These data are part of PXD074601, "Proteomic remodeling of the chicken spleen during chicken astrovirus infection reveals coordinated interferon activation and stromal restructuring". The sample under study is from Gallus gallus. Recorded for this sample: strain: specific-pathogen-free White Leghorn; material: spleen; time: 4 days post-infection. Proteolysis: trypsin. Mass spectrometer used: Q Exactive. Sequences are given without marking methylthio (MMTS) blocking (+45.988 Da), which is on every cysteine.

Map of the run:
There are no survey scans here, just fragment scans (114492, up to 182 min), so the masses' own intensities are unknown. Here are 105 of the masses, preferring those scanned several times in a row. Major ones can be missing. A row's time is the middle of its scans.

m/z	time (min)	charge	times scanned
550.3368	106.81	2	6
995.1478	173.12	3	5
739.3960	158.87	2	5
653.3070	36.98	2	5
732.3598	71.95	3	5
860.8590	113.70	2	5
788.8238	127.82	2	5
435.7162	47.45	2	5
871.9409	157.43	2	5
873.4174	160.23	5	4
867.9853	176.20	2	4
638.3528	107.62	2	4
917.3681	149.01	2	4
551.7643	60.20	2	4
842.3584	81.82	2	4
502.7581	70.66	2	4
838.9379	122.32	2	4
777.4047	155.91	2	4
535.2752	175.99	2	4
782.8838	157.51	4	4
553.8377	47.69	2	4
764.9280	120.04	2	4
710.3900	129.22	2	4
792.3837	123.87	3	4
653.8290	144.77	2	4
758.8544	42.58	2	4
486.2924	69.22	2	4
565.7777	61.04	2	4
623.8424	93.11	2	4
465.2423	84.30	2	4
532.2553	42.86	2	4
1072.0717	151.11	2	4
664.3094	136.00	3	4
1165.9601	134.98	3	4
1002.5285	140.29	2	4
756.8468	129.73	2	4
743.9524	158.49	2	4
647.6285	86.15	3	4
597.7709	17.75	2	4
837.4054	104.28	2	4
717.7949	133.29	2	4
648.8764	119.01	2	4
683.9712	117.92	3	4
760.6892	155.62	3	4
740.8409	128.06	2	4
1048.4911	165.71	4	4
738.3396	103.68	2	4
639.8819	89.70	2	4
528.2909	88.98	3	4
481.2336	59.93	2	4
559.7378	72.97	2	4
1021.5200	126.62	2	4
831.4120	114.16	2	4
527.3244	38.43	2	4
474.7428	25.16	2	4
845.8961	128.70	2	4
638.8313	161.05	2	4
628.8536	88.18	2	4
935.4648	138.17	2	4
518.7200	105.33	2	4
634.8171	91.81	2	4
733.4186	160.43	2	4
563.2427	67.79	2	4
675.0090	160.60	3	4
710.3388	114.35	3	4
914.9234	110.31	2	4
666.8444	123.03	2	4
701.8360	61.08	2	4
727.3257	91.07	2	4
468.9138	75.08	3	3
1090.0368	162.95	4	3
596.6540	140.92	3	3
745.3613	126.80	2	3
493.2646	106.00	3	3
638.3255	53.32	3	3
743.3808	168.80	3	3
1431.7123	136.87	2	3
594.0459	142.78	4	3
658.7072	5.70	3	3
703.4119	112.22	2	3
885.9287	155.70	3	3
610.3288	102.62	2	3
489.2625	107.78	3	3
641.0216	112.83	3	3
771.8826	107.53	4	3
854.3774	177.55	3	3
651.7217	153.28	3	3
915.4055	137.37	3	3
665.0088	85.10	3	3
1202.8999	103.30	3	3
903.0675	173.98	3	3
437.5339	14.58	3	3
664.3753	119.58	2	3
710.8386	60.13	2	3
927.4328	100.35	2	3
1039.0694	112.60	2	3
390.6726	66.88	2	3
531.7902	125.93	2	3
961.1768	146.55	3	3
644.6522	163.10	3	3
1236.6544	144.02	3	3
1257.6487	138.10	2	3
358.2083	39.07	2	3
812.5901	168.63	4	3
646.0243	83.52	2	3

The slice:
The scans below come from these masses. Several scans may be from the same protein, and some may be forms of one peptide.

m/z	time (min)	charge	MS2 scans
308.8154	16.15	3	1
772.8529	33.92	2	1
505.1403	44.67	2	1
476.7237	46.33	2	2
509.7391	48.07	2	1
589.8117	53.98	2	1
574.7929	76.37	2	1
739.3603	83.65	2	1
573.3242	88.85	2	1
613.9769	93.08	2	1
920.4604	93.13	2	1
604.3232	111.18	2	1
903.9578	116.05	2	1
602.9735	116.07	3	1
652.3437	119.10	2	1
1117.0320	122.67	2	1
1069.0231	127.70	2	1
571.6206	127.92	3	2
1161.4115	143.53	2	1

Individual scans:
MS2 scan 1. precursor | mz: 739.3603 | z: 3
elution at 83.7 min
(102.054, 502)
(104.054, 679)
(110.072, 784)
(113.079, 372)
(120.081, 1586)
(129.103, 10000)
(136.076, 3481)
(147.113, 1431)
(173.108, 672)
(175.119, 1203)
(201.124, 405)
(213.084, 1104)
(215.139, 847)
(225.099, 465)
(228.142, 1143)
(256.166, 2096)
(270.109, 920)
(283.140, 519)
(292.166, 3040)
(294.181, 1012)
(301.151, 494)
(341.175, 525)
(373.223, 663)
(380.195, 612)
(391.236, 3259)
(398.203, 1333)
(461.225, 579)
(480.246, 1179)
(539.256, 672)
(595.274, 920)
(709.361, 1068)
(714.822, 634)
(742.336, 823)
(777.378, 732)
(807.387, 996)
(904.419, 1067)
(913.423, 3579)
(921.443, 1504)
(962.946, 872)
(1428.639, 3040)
Fragment annotation:
147.113,y1
294.181,y2
480.246,y4
595.274,y5
742.336,y6
1428.639,y12
714.822,y12^2+
807.387,y14^2+
913.423,y16^2+
962.946,y17^2+
292.166,b2
391.236,b3
129.103,y1-H2O
904.419,y16-H2O^2+
373.223,b3-H2O
270.109,int. PDG
301.151,int. DGK
398.203,int. PDGK
102.054,immonium E
120.081,immonium F
136.076,immonium Y
Likeliest peptide: YKVPDGKPENQFAFN(deam)GEFK (0.98)
Source protein: inorganic diphosphatase (PPA1, A0A8V0ZLD1)

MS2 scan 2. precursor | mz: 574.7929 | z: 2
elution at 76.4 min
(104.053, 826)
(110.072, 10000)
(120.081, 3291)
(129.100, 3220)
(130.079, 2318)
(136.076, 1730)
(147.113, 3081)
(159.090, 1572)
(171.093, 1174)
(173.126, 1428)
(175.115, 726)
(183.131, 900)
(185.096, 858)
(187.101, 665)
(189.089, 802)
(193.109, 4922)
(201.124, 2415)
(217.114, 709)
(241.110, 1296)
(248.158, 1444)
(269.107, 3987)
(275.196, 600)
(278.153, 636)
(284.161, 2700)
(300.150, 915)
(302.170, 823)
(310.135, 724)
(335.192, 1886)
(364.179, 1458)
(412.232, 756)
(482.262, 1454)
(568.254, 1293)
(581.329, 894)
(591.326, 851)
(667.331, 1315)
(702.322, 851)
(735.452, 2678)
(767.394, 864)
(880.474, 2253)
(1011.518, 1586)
Fragment annotation:
147.113,y1
248.158,y2
335.192,y3
482.262,y4
581.329,y5
767.394,y7
880.474,y8
1011.518,y9
269.107,b2
568.254,b5
364.179,b3-H2O
241.110,a2
189.089,int. ST
104.053,immonium M
110.072,immonium H
120.081,immonium F
Likeliest peptide: HMLADVFSTK (0.99)
Source protein: Translin-associated protein X (TSNAX, A0A8V0Y327)

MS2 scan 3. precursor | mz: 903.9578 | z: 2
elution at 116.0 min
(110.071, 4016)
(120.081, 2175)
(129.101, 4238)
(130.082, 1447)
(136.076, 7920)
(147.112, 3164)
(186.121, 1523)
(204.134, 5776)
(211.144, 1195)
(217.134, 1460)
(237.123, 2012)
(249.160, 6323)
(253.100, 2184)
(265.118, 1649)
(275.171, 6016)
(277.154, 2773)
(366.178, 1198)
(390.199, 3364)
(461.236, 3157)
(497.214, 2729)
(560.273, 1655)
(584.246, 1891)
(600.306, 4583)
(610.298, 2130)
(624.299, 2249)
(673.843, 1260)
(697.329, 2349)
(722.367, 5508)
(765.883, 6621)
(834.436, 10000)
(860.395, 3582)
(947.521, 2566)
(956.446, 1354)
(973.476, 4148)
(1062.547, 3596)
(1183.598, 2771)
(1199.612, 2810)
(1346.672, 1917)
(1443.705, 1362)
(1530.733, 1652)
Fragment annotation:
147.112,y1
204.134,y2
275.171,y3
390.199,y4
624.299,y6
834.436,y8
947.521,y9
1062.547,y10
1199.612,y11
600.306,y11^2+
722.367,y13^2+
765.883,y14^2+
277.154,b2
461.236,b4
860.395,b7
973.476,b8
1346.672,b11
673.843,b11^2+
129.101,y1-H2O
249.160,a2
211.144,int. IP
366.178,int. HDI
497.214,int. PFHD
560.273,int. PLYAD
610.298,int. PFHDI
110.071,immonium H
120.081,immonium F
136.076,immonium Y
Likeliest peptide: YISPFHDIPLYADAGK (0.99)
Source protein: inorganic diphosphatase (PPA1, A0A8V0ZLD1)

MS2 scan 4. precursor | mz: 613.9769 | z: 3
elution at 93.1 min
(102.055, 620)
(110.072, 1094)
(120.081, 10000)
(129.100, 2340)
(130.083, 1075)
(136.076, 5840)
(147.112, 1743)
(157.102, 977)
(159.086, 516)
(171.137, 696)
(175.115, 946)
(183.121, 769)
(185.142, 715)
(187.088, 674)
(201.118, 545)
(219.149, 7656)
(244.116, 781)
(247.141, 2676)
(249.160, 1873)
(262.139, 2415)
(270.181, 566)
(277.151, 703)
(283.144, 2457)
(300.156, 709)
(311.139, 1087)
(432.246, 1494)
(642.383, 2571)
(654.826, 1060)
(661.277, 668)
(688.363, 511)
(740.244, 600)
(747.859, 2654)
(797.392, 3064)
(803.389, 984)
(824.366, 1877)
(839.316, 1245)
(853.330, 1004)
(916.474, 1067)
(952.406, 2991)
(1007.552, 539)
Fragment annotation:
147.112,y1
262.139,y2
432.246,y4
642.383,y6
1007.552,y9
654.826,y12^2+
747.859,y14^2+
797.392,y15^2+
247.141,b2
219.149,a2
102.055,immonium E
110.072,immonium H
120.081,immonium F
Likeliest peptide: FVVGEGEDHDIPIGIDK (0.99)
Source protein: peptidylprolyl isomerase (FKBP5, A0A8V1AE18)

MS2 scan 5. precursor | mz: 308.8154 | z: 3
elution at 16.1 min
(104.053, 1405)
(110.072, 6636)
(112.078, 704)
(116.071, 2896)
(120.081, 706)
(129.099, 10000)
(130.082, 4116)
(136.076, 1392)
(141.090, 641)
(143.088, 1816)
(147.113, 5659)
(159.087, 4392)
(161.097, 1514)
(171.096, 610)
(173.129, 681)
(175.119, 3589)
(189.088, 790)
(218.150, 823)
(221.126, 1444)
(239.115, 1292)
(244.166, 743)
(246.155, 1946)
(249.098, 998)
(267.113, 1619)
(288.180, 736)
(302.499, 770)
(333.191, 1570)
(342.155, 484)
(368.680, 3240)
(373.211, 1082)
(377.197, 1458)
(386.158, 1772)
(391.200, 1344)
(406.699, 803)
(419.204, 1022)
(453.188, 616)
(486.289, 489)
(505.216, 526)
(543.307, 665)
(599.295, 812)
Fragment annotation:
147.113,y1
333.191,y2
599.295,y4
368.680,y5^2+
419.204,y6^2+
189.088,b2
453.188,int. EHW
505.216,int. THEH
110.072,immonium H
Likeliest peptide: STHEHWK (0.98)
Source protein: inorganic diphosphatase (PPA1, A0A8V0ZLD1)

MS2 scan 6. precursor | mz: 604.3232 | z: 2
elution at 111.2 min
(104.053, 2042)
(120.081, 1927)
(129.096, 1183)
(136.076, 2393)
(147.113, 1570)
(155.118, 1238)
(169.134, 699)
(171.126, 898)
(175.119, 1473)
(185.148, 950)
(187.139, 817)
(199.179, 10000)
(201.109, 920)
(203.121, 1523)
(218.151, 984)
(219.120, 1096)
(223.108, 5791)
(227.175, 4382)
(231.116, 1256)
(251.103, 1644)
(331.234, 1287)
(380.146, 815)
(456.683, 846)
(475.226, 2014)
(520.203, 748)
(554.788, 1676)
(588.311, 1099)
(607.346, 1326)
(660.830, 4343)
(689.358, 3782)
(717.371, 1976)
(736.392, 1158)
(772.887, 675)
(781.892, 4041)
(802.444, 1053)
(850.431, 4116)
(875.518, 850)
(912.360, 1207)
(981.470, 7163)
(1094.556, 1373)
Fragment annotation:
147.113,y1
218.151,y2
331.234,y3
607.346,y5
736.392,y6
850.431,y7
981.470,y8
1094.556,y9
227.175,b2
199.179,a2
520.203,int. NEFE
104.053,immonium M
120.081,immonium F
Likeliest peptide: LLMNEFELAK (0.99)
Source protein: peptidylprolyl isomerase (FKBP5, A0A8V1AE18)

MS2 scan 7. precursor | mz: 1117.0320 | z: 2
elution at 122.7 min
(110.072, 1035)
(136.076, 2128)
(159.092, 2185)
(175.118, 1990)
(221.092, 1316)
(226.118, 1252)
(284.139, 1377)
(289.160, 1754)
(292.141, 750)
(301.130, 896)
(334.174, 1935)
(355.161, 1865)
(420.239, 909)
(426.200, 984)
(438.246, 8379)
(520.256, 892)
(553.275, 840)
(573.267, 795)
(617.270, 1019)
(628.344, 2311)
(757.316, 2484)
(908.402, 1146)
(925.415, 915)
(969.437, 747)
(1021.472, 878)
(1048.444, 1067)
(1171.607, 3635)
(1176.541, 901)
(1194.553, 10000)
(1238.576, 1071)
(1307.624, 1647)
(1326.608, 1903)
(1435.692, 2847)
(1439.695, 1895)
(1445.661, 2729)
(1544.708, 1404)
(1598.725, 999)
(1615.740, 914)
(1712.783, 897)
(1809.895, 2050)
Fragment annotation:
438.246,y4
553.275,y5
969.437,y8
1194.553,y10
1307.624,y11
1435.692,y13
1712.783,y15
221.092,b2
334.174,b3
520.256,b4
925.415,b8
1176.541,y10-H2O
617.270,b5-NH3
908.402,b8-NH3
1021.472,b9-NH3
226.118,int. PQ
292.141,int. PGH
301.130,int. WN
757.316,int. PQTWED
110.072,immonium H
136.076,immonium Y
159.092,immonium W
Likeliest peptide: GYIWNYGAIPQTWEDPGHK at M+1 (0.99)
Source protein: inorganic diphosphatase (PPA1, A0A8V0ZLD1)

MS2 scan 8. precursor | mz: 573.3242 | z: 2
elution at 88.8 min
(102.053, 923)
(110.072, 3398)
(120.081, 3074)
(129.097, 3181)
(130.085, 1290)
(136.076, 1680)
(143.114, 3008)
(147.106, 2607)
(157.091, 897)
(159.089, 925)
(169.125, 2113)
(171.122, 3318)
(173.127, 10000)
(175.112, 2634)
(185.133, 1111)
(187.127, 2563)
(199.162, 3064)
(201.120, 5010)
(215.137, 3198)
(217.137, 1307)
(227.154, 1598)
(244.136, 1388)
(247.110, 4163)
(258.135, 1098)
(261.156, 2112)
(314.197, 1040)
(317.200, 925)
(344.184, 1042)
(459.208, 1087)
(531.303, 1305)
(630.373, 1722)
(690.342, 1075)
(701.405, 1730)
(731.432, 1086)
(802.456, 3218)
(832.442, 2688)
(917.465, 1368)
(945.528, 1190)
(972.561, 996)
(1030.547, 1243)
Fragment annotation:
630.373,y6
832.442,y8
945.528,y9
201.120,b2
130.085,y1-NH3
173.127,a2
Likeliest peptide: SILSDEIAGLK (0.35); SLISIEEINK (0.20)

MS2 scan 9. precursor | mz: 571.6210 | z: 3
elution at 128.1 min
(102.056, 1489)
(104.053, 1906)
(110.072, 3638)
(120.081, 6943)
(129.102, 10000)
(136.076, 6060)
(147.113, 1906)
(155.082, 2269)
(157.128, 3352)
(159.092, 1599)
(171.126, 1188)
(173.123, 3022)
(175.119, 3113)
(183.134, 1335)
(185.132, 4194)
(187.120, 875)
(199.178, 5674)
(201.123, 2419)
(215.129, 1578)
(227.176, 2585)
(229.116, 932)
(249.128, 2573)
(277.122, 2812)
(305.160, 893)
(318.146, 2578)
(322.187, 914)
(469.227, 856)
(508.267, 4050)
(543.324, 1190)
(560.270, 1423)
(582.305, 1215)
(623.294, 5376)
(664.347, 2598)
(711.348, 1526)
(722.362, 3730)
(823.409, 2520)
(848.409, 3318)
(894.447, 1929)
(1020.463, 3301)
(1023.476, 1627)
Fragment annotation:
175.119,y1
322.187,y2
508.267,y3
623.294,y4
722.362,y5
823.409,y6
894.447,y7
305.160,y2-NH3
318.146,int. PGY
560.270,int. PGYLE
102.056,immonium E
104.053,immonium M
120.081,immonium F
136.076,immonium Y
159.092,immonium W
Likeliest peptide: MKPGYLEATVDWFR (0.99)
Source protein: inorganic diphosphatase (PPA1, A0A8V0ZLD1)

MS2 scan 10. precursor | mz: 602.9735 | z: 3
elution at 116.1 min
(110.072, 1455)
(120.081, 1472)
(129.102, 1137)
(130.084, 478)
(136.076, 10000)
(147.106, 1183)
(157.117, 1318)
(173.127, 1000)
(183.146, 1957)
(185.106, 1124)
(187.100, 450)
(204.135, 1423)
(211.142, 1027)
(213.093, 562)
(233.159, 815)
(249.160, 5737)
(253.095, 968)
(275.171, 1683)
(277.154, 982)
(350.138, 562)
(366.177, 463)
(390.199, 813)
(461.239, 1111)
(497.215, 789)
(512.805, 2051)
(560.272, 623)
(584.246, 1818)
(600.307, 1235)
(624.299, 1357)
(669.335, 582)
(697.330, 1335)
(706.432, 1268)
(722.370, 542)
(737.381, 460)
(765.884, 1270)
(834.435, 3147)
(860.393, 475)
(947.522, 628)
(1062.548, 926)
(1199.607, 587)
Same neutral mass as scan 3, at another charge and at about the same time. The peaks in common include that scan's y6, y8, y9, y10, y11, y11^2+, y13^2+ and y14^2+.
Fragment annotation:
204.135,y2
275.171,y3
390.199,y4
624.299,y6
737.381,y7
834.435,y8
947.522,y9
1062.548,y10
1199.607,y11
600.307,y11^2+
722.370,y13^2+
765.884,y14^2+
277.154,b2
461.239,b4
860.393,b7
129.102,y1-H2O
130.084,y1-NH3
249.160,a2
253.095,int. HD
350.138,int. YAD
366.177,int. HDI
497.215,int. PFHD
560.272,int. PLYAD
110.072,immonium H
120.081,immonium F
136.076,immonium Y
Likeliest peptide: YISPFHDIPLYADAGK (0.99)
Source protein: inorganic diphosphatase (PPA1, A0A8V0ZLD1)

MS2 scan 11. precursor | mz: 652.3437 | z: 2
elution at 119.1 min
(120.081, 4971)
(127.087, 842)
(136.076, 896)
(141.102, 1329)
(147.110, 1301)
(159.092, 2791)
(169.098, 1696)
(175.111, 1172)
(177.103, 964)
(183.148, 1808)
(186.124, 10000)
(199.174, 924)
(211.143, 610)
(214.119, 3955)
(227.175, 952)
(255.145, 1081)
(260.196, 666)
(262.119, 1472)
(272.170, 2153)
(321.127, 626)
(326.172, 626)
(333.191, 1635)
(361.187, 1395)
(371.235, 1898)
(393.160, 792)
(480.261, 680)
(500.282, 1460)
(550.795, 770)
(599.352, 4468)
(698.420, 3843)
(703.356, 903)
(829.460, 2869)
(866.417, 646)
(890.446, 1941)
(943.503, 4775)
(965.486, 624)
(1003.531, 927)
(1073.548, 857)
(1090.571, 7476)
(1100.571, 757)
Fragment annotation:
272.170,y2
500.282,y4
599.352,y5
698.420,y6
829.460,y7
943.503,y8
1090.571,y9
214.119,b2
361.187,b3
255.145,y2-NH3
1073.548,y9-NH3
186.124,a2
333.191,a3
262.119,int. FN
326.172,int. EVP
393.160,int. FNM
120.081,immonium F
Likeliest peptide: NVFNMVVEVPR (0.99)
Source protein: inorganic diphosphatase (PPA1, A0A8V0ZLD1)

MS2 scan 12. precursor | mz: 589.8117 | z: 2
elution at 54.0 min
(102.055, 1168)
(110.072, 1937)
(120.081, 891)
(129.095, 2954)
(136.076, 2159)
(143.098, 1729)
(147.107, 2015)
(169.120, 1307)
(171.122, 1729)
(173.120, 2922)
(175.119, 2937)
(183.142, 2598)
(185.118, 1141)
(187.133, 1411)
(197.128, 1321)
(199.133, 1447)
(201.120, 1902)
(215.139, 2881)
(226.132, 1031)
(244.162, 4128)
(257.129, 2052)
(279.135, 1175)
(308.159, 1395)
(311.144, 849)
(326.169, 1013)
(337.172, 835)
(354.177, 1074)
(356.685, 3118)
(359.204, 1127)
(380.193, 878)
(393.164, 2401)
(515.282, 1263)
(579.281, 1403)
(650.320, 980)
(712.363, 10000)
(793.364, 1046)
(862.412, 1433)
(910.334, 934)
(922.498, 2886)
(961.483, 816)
Fragment annotation:
175.119,y1
308.159,y5^2+
712.363,y6
356.685,y6^2+
922.498,y8
354.177,b4
326.169,int. PEV
102.055,immonium E
Likeliest peptide: AANPIPPEVDR (0.99)
Source protein: inorganic diphosphatase (PPA1, A0A8V0ZLD1)

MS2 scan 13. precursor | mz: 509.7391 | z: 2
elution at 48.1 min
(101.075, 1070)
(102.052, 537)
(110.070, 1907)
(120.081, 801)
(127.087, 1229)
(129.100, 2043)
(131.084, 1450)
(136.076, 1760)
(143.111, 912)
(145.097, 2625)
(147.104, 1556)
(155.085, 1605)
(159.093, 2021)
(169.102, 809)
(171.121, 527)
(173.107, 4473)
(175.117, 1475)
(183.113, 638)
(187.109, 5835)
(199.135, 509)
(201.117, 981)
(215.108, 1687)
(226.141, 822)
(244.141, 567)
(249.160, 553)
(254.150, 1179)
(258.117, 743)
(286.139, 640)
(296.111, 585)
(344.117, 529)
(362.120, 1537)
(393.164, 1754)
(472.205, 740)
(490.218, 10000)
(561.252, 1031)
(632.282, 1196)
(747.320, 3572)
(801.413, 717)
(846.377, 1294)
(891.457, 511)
Fragment annotation:
296.111,y2
393.164,y3
490.218,y4
561.252,y5
747.320,y7
846.377,y8
472.205,y4-H2O
254.150,b3-H2O
145.097,a2
286.139,int. VDA
Likeliest peptide: ATVDAAPPCK (0.99)
Source protein: a variant or close relative of inorganic diphosphatase (PPA1, A0A8V0ZLD1)

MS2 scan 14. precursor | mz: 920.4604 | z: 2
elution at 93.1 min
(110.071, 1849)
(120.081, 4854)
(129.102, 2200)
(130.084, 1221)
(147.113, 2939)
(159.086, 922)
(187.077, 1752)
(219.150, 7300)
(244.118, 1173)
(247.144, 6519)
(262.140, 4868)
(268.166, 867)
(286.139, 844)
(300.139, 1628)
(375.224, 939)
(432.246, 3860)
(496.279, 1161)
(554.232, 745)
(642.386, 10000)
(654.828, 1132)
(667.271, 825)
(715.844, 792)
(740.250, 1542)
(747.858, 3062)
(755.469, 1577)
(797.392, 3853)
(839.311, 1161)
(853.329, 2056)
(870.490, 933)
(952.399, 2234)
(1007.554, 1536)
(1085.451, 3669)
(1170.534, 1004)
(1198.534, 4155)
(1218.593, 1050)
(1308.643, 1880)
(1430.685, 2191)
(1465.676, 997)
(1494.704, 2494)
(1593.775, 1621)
Same neutral mass as scan 4, at another charge and at about the same time. Shared peaks include that scan's y1, y2, y4, y6, y9, y12^2+, y14^2+ and y15^2+.
Fragment annotation:
147.113,y1
262.140,y2
375.224,y3
432.246,y4
642.386,y6
755.469,y7
870.490,y8
1007.554,y9
1308.643,y12
654.828,y12^2+
1494.704,y14
747.858,y14^2+
1593.775,y15
797.392,y15^2+
247.144,b2
1085.451,b10
1198.534,b11
129.102,y1-H2O
130.084,y1-NH3
219.150,a2
268.166,int. PIG
286.139,int. VGE
496.279,int. PIGID
110.071,immonium H
120.081,immonium F
Likeliest peptide: FVVGEGEDHDIPIGIDK (0.99)
Source protein: peptidylprolyl isomerase (FKBP5, A0A8V1AE18)

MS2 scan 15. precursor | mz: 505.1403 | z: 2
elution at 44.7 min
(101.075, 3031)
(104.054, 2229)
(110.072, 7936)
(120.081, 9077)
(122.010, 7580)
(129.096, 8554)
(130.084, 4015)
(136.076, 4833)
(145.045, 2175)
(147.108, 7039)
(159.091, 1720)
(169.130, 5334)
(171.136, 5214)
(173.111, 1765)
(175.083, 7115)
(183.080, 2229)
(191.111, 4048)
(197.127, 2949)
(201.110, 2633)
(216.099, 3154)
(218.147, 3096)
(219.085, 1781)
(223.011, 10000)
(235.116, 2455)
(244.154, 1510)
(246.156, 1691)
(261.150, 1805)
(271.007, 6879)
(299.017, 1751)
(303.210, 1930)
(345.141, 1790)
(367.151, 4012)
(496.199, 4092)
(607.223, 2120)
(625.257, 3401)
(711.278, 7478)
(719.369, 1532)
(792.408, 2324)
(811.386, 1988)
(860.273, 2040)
Fragment annotation:
218.147,y2
367.151,y3
496.199,y4
711.278,y6
860.273,y7
130.084,y1-NH3
607.223,y5-NH3
122.010,a1
271.007,a2
345.141,int. SQE
Likeliest peptide: CCSQECAK (0.99)
Source protein: inorganic diphosphatase (PPA1, A0A8V0ZLD1)

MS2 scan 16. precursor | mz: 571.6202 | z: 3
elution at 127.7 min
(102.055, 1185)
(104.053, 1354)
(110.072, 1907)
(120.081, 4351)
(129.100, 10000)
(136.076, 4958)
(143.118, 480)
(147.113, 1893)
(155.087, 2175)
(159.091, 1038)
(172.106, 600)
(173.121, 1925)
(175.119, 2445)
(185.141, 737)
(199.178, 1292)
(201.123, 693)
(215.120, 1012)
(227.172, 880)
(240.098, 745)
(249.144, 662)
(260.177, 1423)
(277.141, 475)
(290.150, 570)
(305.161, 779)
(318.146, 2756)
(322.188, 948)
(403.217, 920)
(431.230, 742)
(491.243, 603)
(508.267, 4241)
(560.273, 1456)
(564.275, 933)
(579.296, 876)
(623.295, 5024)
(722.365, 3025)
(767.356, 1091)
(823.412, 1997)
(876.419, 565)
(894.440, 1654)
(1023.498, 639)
The same precursor as scan 9 and at about the same time. Shared peaks include that scan's y1, y2, y3, y4, y5, y6 and y7.
Fragment annotation:
175.119,y1
322.188,y2
508.267,y3
623.295,y4
722.365,y5
823.412,y6
894.440,y7
1023.498,y8
305.161,y2-NH3
491.243,y3-NH3
560.273,y9-NH3^2+
201.123,int. TV
318.146,int. PGY
431.230,int. PGYL
102.055,immonium E
104.053,immonium M
120.081,immonium F
136.076,immonium Y
159.091,immonium W
Likeliest peptide: MKPGYLEATVDWFR (0.99)
Source protein: inorganic diphosphatase (PPA1, A0A8V0ZLD1)

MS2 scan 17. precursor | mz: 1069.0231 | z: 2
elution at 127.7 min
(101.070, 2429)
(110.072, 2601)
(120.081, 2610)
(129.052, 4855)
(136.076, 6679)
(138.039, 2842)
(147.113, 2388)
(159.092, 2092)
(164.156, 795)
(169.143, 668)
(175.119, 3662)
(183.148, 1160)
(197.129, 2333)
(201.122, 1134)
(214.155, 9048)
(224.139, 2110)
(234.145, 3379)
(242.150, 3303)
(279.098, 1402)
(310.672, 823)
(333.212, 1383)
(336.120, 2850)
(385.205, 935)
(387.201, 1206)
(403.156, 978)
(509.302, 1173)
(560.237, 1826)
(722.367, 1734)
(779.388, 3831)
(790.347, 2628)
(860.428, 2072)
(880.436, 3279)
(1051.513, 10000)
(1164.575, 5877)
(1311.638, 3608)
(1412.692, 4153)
Fragment annotation:
147.113,y1
234.145,y2
333.212,y3
722.367,y6
779.388,y7
880.436,y8
1051.513,y10
1164.575,y11
1311.638,y12
1412.692,y13
242.150,b2
224.139,b2-H2O
387.201,b3-H2O
560.237,b5-NH3
101.070,a1
214.155,a2
279.098,int. YD
336.120,int. YDG
120.081,immonium F
136.076,immonium Y
Likeliest peptide: QIYDGFTFIGNTGPYEVSK at M+1 (0.99)
Source protein: Translin-associated protein X (TSNAX, A0A8V0Y327)

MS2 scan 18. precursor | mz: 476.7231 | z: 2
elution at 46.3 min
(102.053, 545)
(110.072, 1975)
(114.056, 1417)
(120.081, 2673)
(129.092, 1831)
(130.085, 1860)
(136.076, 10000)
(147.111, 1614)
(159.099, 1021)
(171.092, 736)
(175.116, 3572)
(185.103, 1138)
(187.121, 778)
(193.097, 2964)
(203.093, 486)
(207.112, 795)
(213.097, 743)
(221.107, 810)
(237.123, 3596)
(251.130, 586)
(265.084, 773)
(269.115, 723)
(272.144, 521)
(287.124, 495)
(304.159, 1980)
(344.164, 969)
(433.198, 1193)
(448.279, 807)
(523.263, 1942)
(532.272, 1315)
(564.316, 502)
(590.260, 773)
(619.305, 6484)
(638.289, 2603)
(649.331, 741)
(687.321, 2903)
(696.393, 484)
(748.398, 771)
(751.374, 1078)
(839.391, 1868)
Fragment annotation:
175.116,y1
304.159,y2
433.198,y3
532.272,y4
619.305,y5
839.391,y7
114.056,b1
136.076,immonium Y
Likeliest peptide: (ac)-AGYSVEER (0.99)
Source protein: inorganic diphosphatase (PPA1, A0A8V0ZLD1)

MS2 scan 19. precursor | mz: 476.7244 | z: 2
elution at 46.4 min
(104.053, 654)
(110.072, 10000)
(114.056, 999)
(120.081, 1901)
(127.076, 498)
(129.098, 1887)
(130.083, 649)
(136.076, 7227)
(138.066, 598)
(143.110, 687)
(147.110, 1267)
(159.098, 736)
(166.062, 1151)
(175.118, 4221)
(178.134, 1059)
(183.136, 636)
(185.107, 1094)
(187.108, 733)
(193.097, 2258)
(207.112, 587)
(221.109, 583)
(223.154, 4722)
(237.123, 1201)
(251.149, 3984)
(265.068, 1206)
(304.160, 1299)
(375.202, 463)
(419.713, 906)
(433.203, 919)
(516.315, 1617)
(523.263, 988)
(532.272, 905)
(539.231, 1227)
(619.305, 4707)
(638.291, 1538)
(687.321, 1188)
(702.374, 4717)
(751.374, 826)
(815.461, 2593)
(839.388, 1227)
The same precursor as scan 18 and at about the same time. Shared peaks include scan 18's b1, y1, y2, y3, y4, y5 and y7.
Fragment annotation:
175.118,y1
304.160,y2
433.203,y3
532.272,y4
619.305,y5
839.388,y7
114.056,b1
136.076,immonium Y
Likeliest peptide: (ac)-AGYSVEER (0.99)
Source protein: inorganic diphosphatase (PPA1, A0A8V0ZLD1)

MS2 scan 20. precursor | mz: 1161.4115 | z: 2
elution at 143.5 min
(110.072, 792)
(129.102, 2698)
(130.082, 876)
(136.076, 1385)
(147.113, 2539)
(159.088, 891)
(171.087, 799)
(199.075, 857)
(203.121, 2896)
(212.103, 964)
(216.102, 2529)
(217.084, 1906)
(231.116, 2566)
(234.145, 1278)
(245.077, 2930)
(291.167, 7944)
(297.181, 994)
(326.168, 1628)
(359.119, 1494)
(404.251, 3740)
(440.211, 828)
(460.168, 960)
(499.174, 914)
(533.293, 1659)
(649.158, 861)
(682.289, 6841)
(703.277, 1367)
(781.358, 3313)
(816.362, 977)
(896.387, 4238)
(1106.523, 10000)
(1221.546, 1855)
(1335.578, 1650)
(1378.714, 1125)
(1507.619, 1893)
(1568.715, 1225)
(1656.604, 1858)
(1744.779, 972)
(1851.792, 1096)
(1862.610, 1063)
Fragment annotation:
147.113,y1
234.145,y2
291.167,y3
404.251,y4
533.293,y5
682.289,y6
781.358,y7
896.387,y8
1106.523,y10
1221.546,y11
1335.578,y12
245.077,b2
359.119,b3
460.168,b4
129.102,y1-H2O
499.174,b5-H2O
649.158,b6-NH3
217.084,a2
326.168,int. DPI
440.211,int. NDPI
703.277,int. PIDVCE
Likeliest peptide: DENTGCCGDNDPIDVCEIGSK (0.99)
Source protein: inorganic diphosphatase (PPA1, A0A8V0ZLD1)

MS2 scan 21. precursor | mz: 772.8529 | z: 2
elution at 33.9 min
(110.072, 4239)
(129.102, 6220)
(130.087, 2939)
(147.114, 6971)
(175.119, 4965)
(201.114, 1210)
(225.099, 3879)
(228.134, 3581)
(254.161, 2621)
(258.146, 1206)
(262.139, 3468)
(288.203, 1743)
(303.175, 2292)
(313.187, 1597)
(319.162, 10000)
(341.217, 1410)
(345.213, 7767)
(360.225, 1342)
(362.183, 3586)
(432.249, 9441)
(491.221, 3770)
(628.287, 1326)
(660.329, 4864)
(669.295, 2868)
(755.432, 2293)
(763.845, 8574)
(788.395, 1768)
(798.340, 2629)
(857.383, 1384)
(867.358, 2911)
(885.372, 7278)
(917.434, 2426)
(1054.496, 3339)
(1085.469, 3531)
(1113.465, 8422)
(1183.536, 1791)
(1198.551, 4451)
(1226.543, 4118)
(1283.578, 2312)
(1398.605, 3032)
Fragment annotation:
147.114,y1
262.139,y2
319.162,y3
432.249,y4
660.329,y6
254.161,b2
669.295,b6
798.340,b7
885.372,b8
1113.465,b10
1226.543,b11
1283.578,b12
1398.605,b13
129.102,y1-H2O
130.087,y1-NH3
867.358,b8-H2O
1085.469,a10
1198.551,a11
763.845,precursor-H2O^2+
Likeliest peptide: RPGNEDESPMIGDK (0.99)
Source protein: peptidylprolyl isomerase (FKBP5, A0A8V1AE18)

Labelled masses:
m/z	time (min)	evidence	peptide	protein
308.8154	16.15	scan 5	STHEHWK	PPA1
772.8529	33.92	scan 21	RPGNEDESPMIGDK	FKBP5
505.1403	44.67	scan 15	CCSQECAK	PPA1
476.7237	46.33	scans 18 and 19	(ac)-AGYSVEER	PPA1
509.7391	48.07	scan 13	ATVDAAPPCK	a variant or close relative of PPA1
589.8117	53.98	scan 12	AANPIPPEVDR	PPA1
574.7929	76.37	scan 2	HMLADVFSTK	TSNAX
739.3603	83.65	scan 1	YKVPDGKPENQFAFN(deam)GEFK	PPA1
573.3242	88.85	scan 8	SILSDEIAGLK (only a guess)	-
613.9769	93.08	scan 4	FVVGEGEDHDIPIGIDK	FKBP5
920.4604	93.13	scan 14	FVVGEGEDHDIPIGIDK	FKBP5
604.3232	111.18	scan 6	LLMNEFELAK	FKBP5
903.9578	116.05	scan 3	YISPFHDIPLYADAGK	PPA1
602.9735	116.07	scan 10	YISPFHDIPLYADAGK	PPA1
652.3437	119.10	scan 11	NVFNMVVEVPR	PPA1
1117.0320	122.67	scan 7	GYIWNYGAIPQTWEDPGHK at M+1	PPA1
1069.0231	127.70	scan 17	QIYDGFTFIGNTGPYEVSK at M+1	TSNAX
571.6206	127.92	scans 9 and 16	MKPGYLEATVDWFR	PPA1
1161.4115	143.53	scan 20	DENTGCCGDNDPIDVCEIGSK	PPA1

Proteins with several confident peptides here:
- Scans 1, 3, 5, 7, 9, 10, 11, 12, 13, 15, 16, 18, 19 and 20: 11 peptides of inorganic diphosphatase (PPA1, A0A8V0ZLD1) or of its close relatives.
- Scans 2 and 17: 2 peptides of Translin-associated protein X (TSNAX, A0A8V0Y327). These scans cover residues 260-278 and 307-316 of its 327 residues.
- Scans 4, 6, 14 and 21: 3 peptides of peptidylprolyl isomerase (FKBP5, A0A8V1AE18). These scans cover residues 80-93, 229-245 and 403-412 of its 490 residues.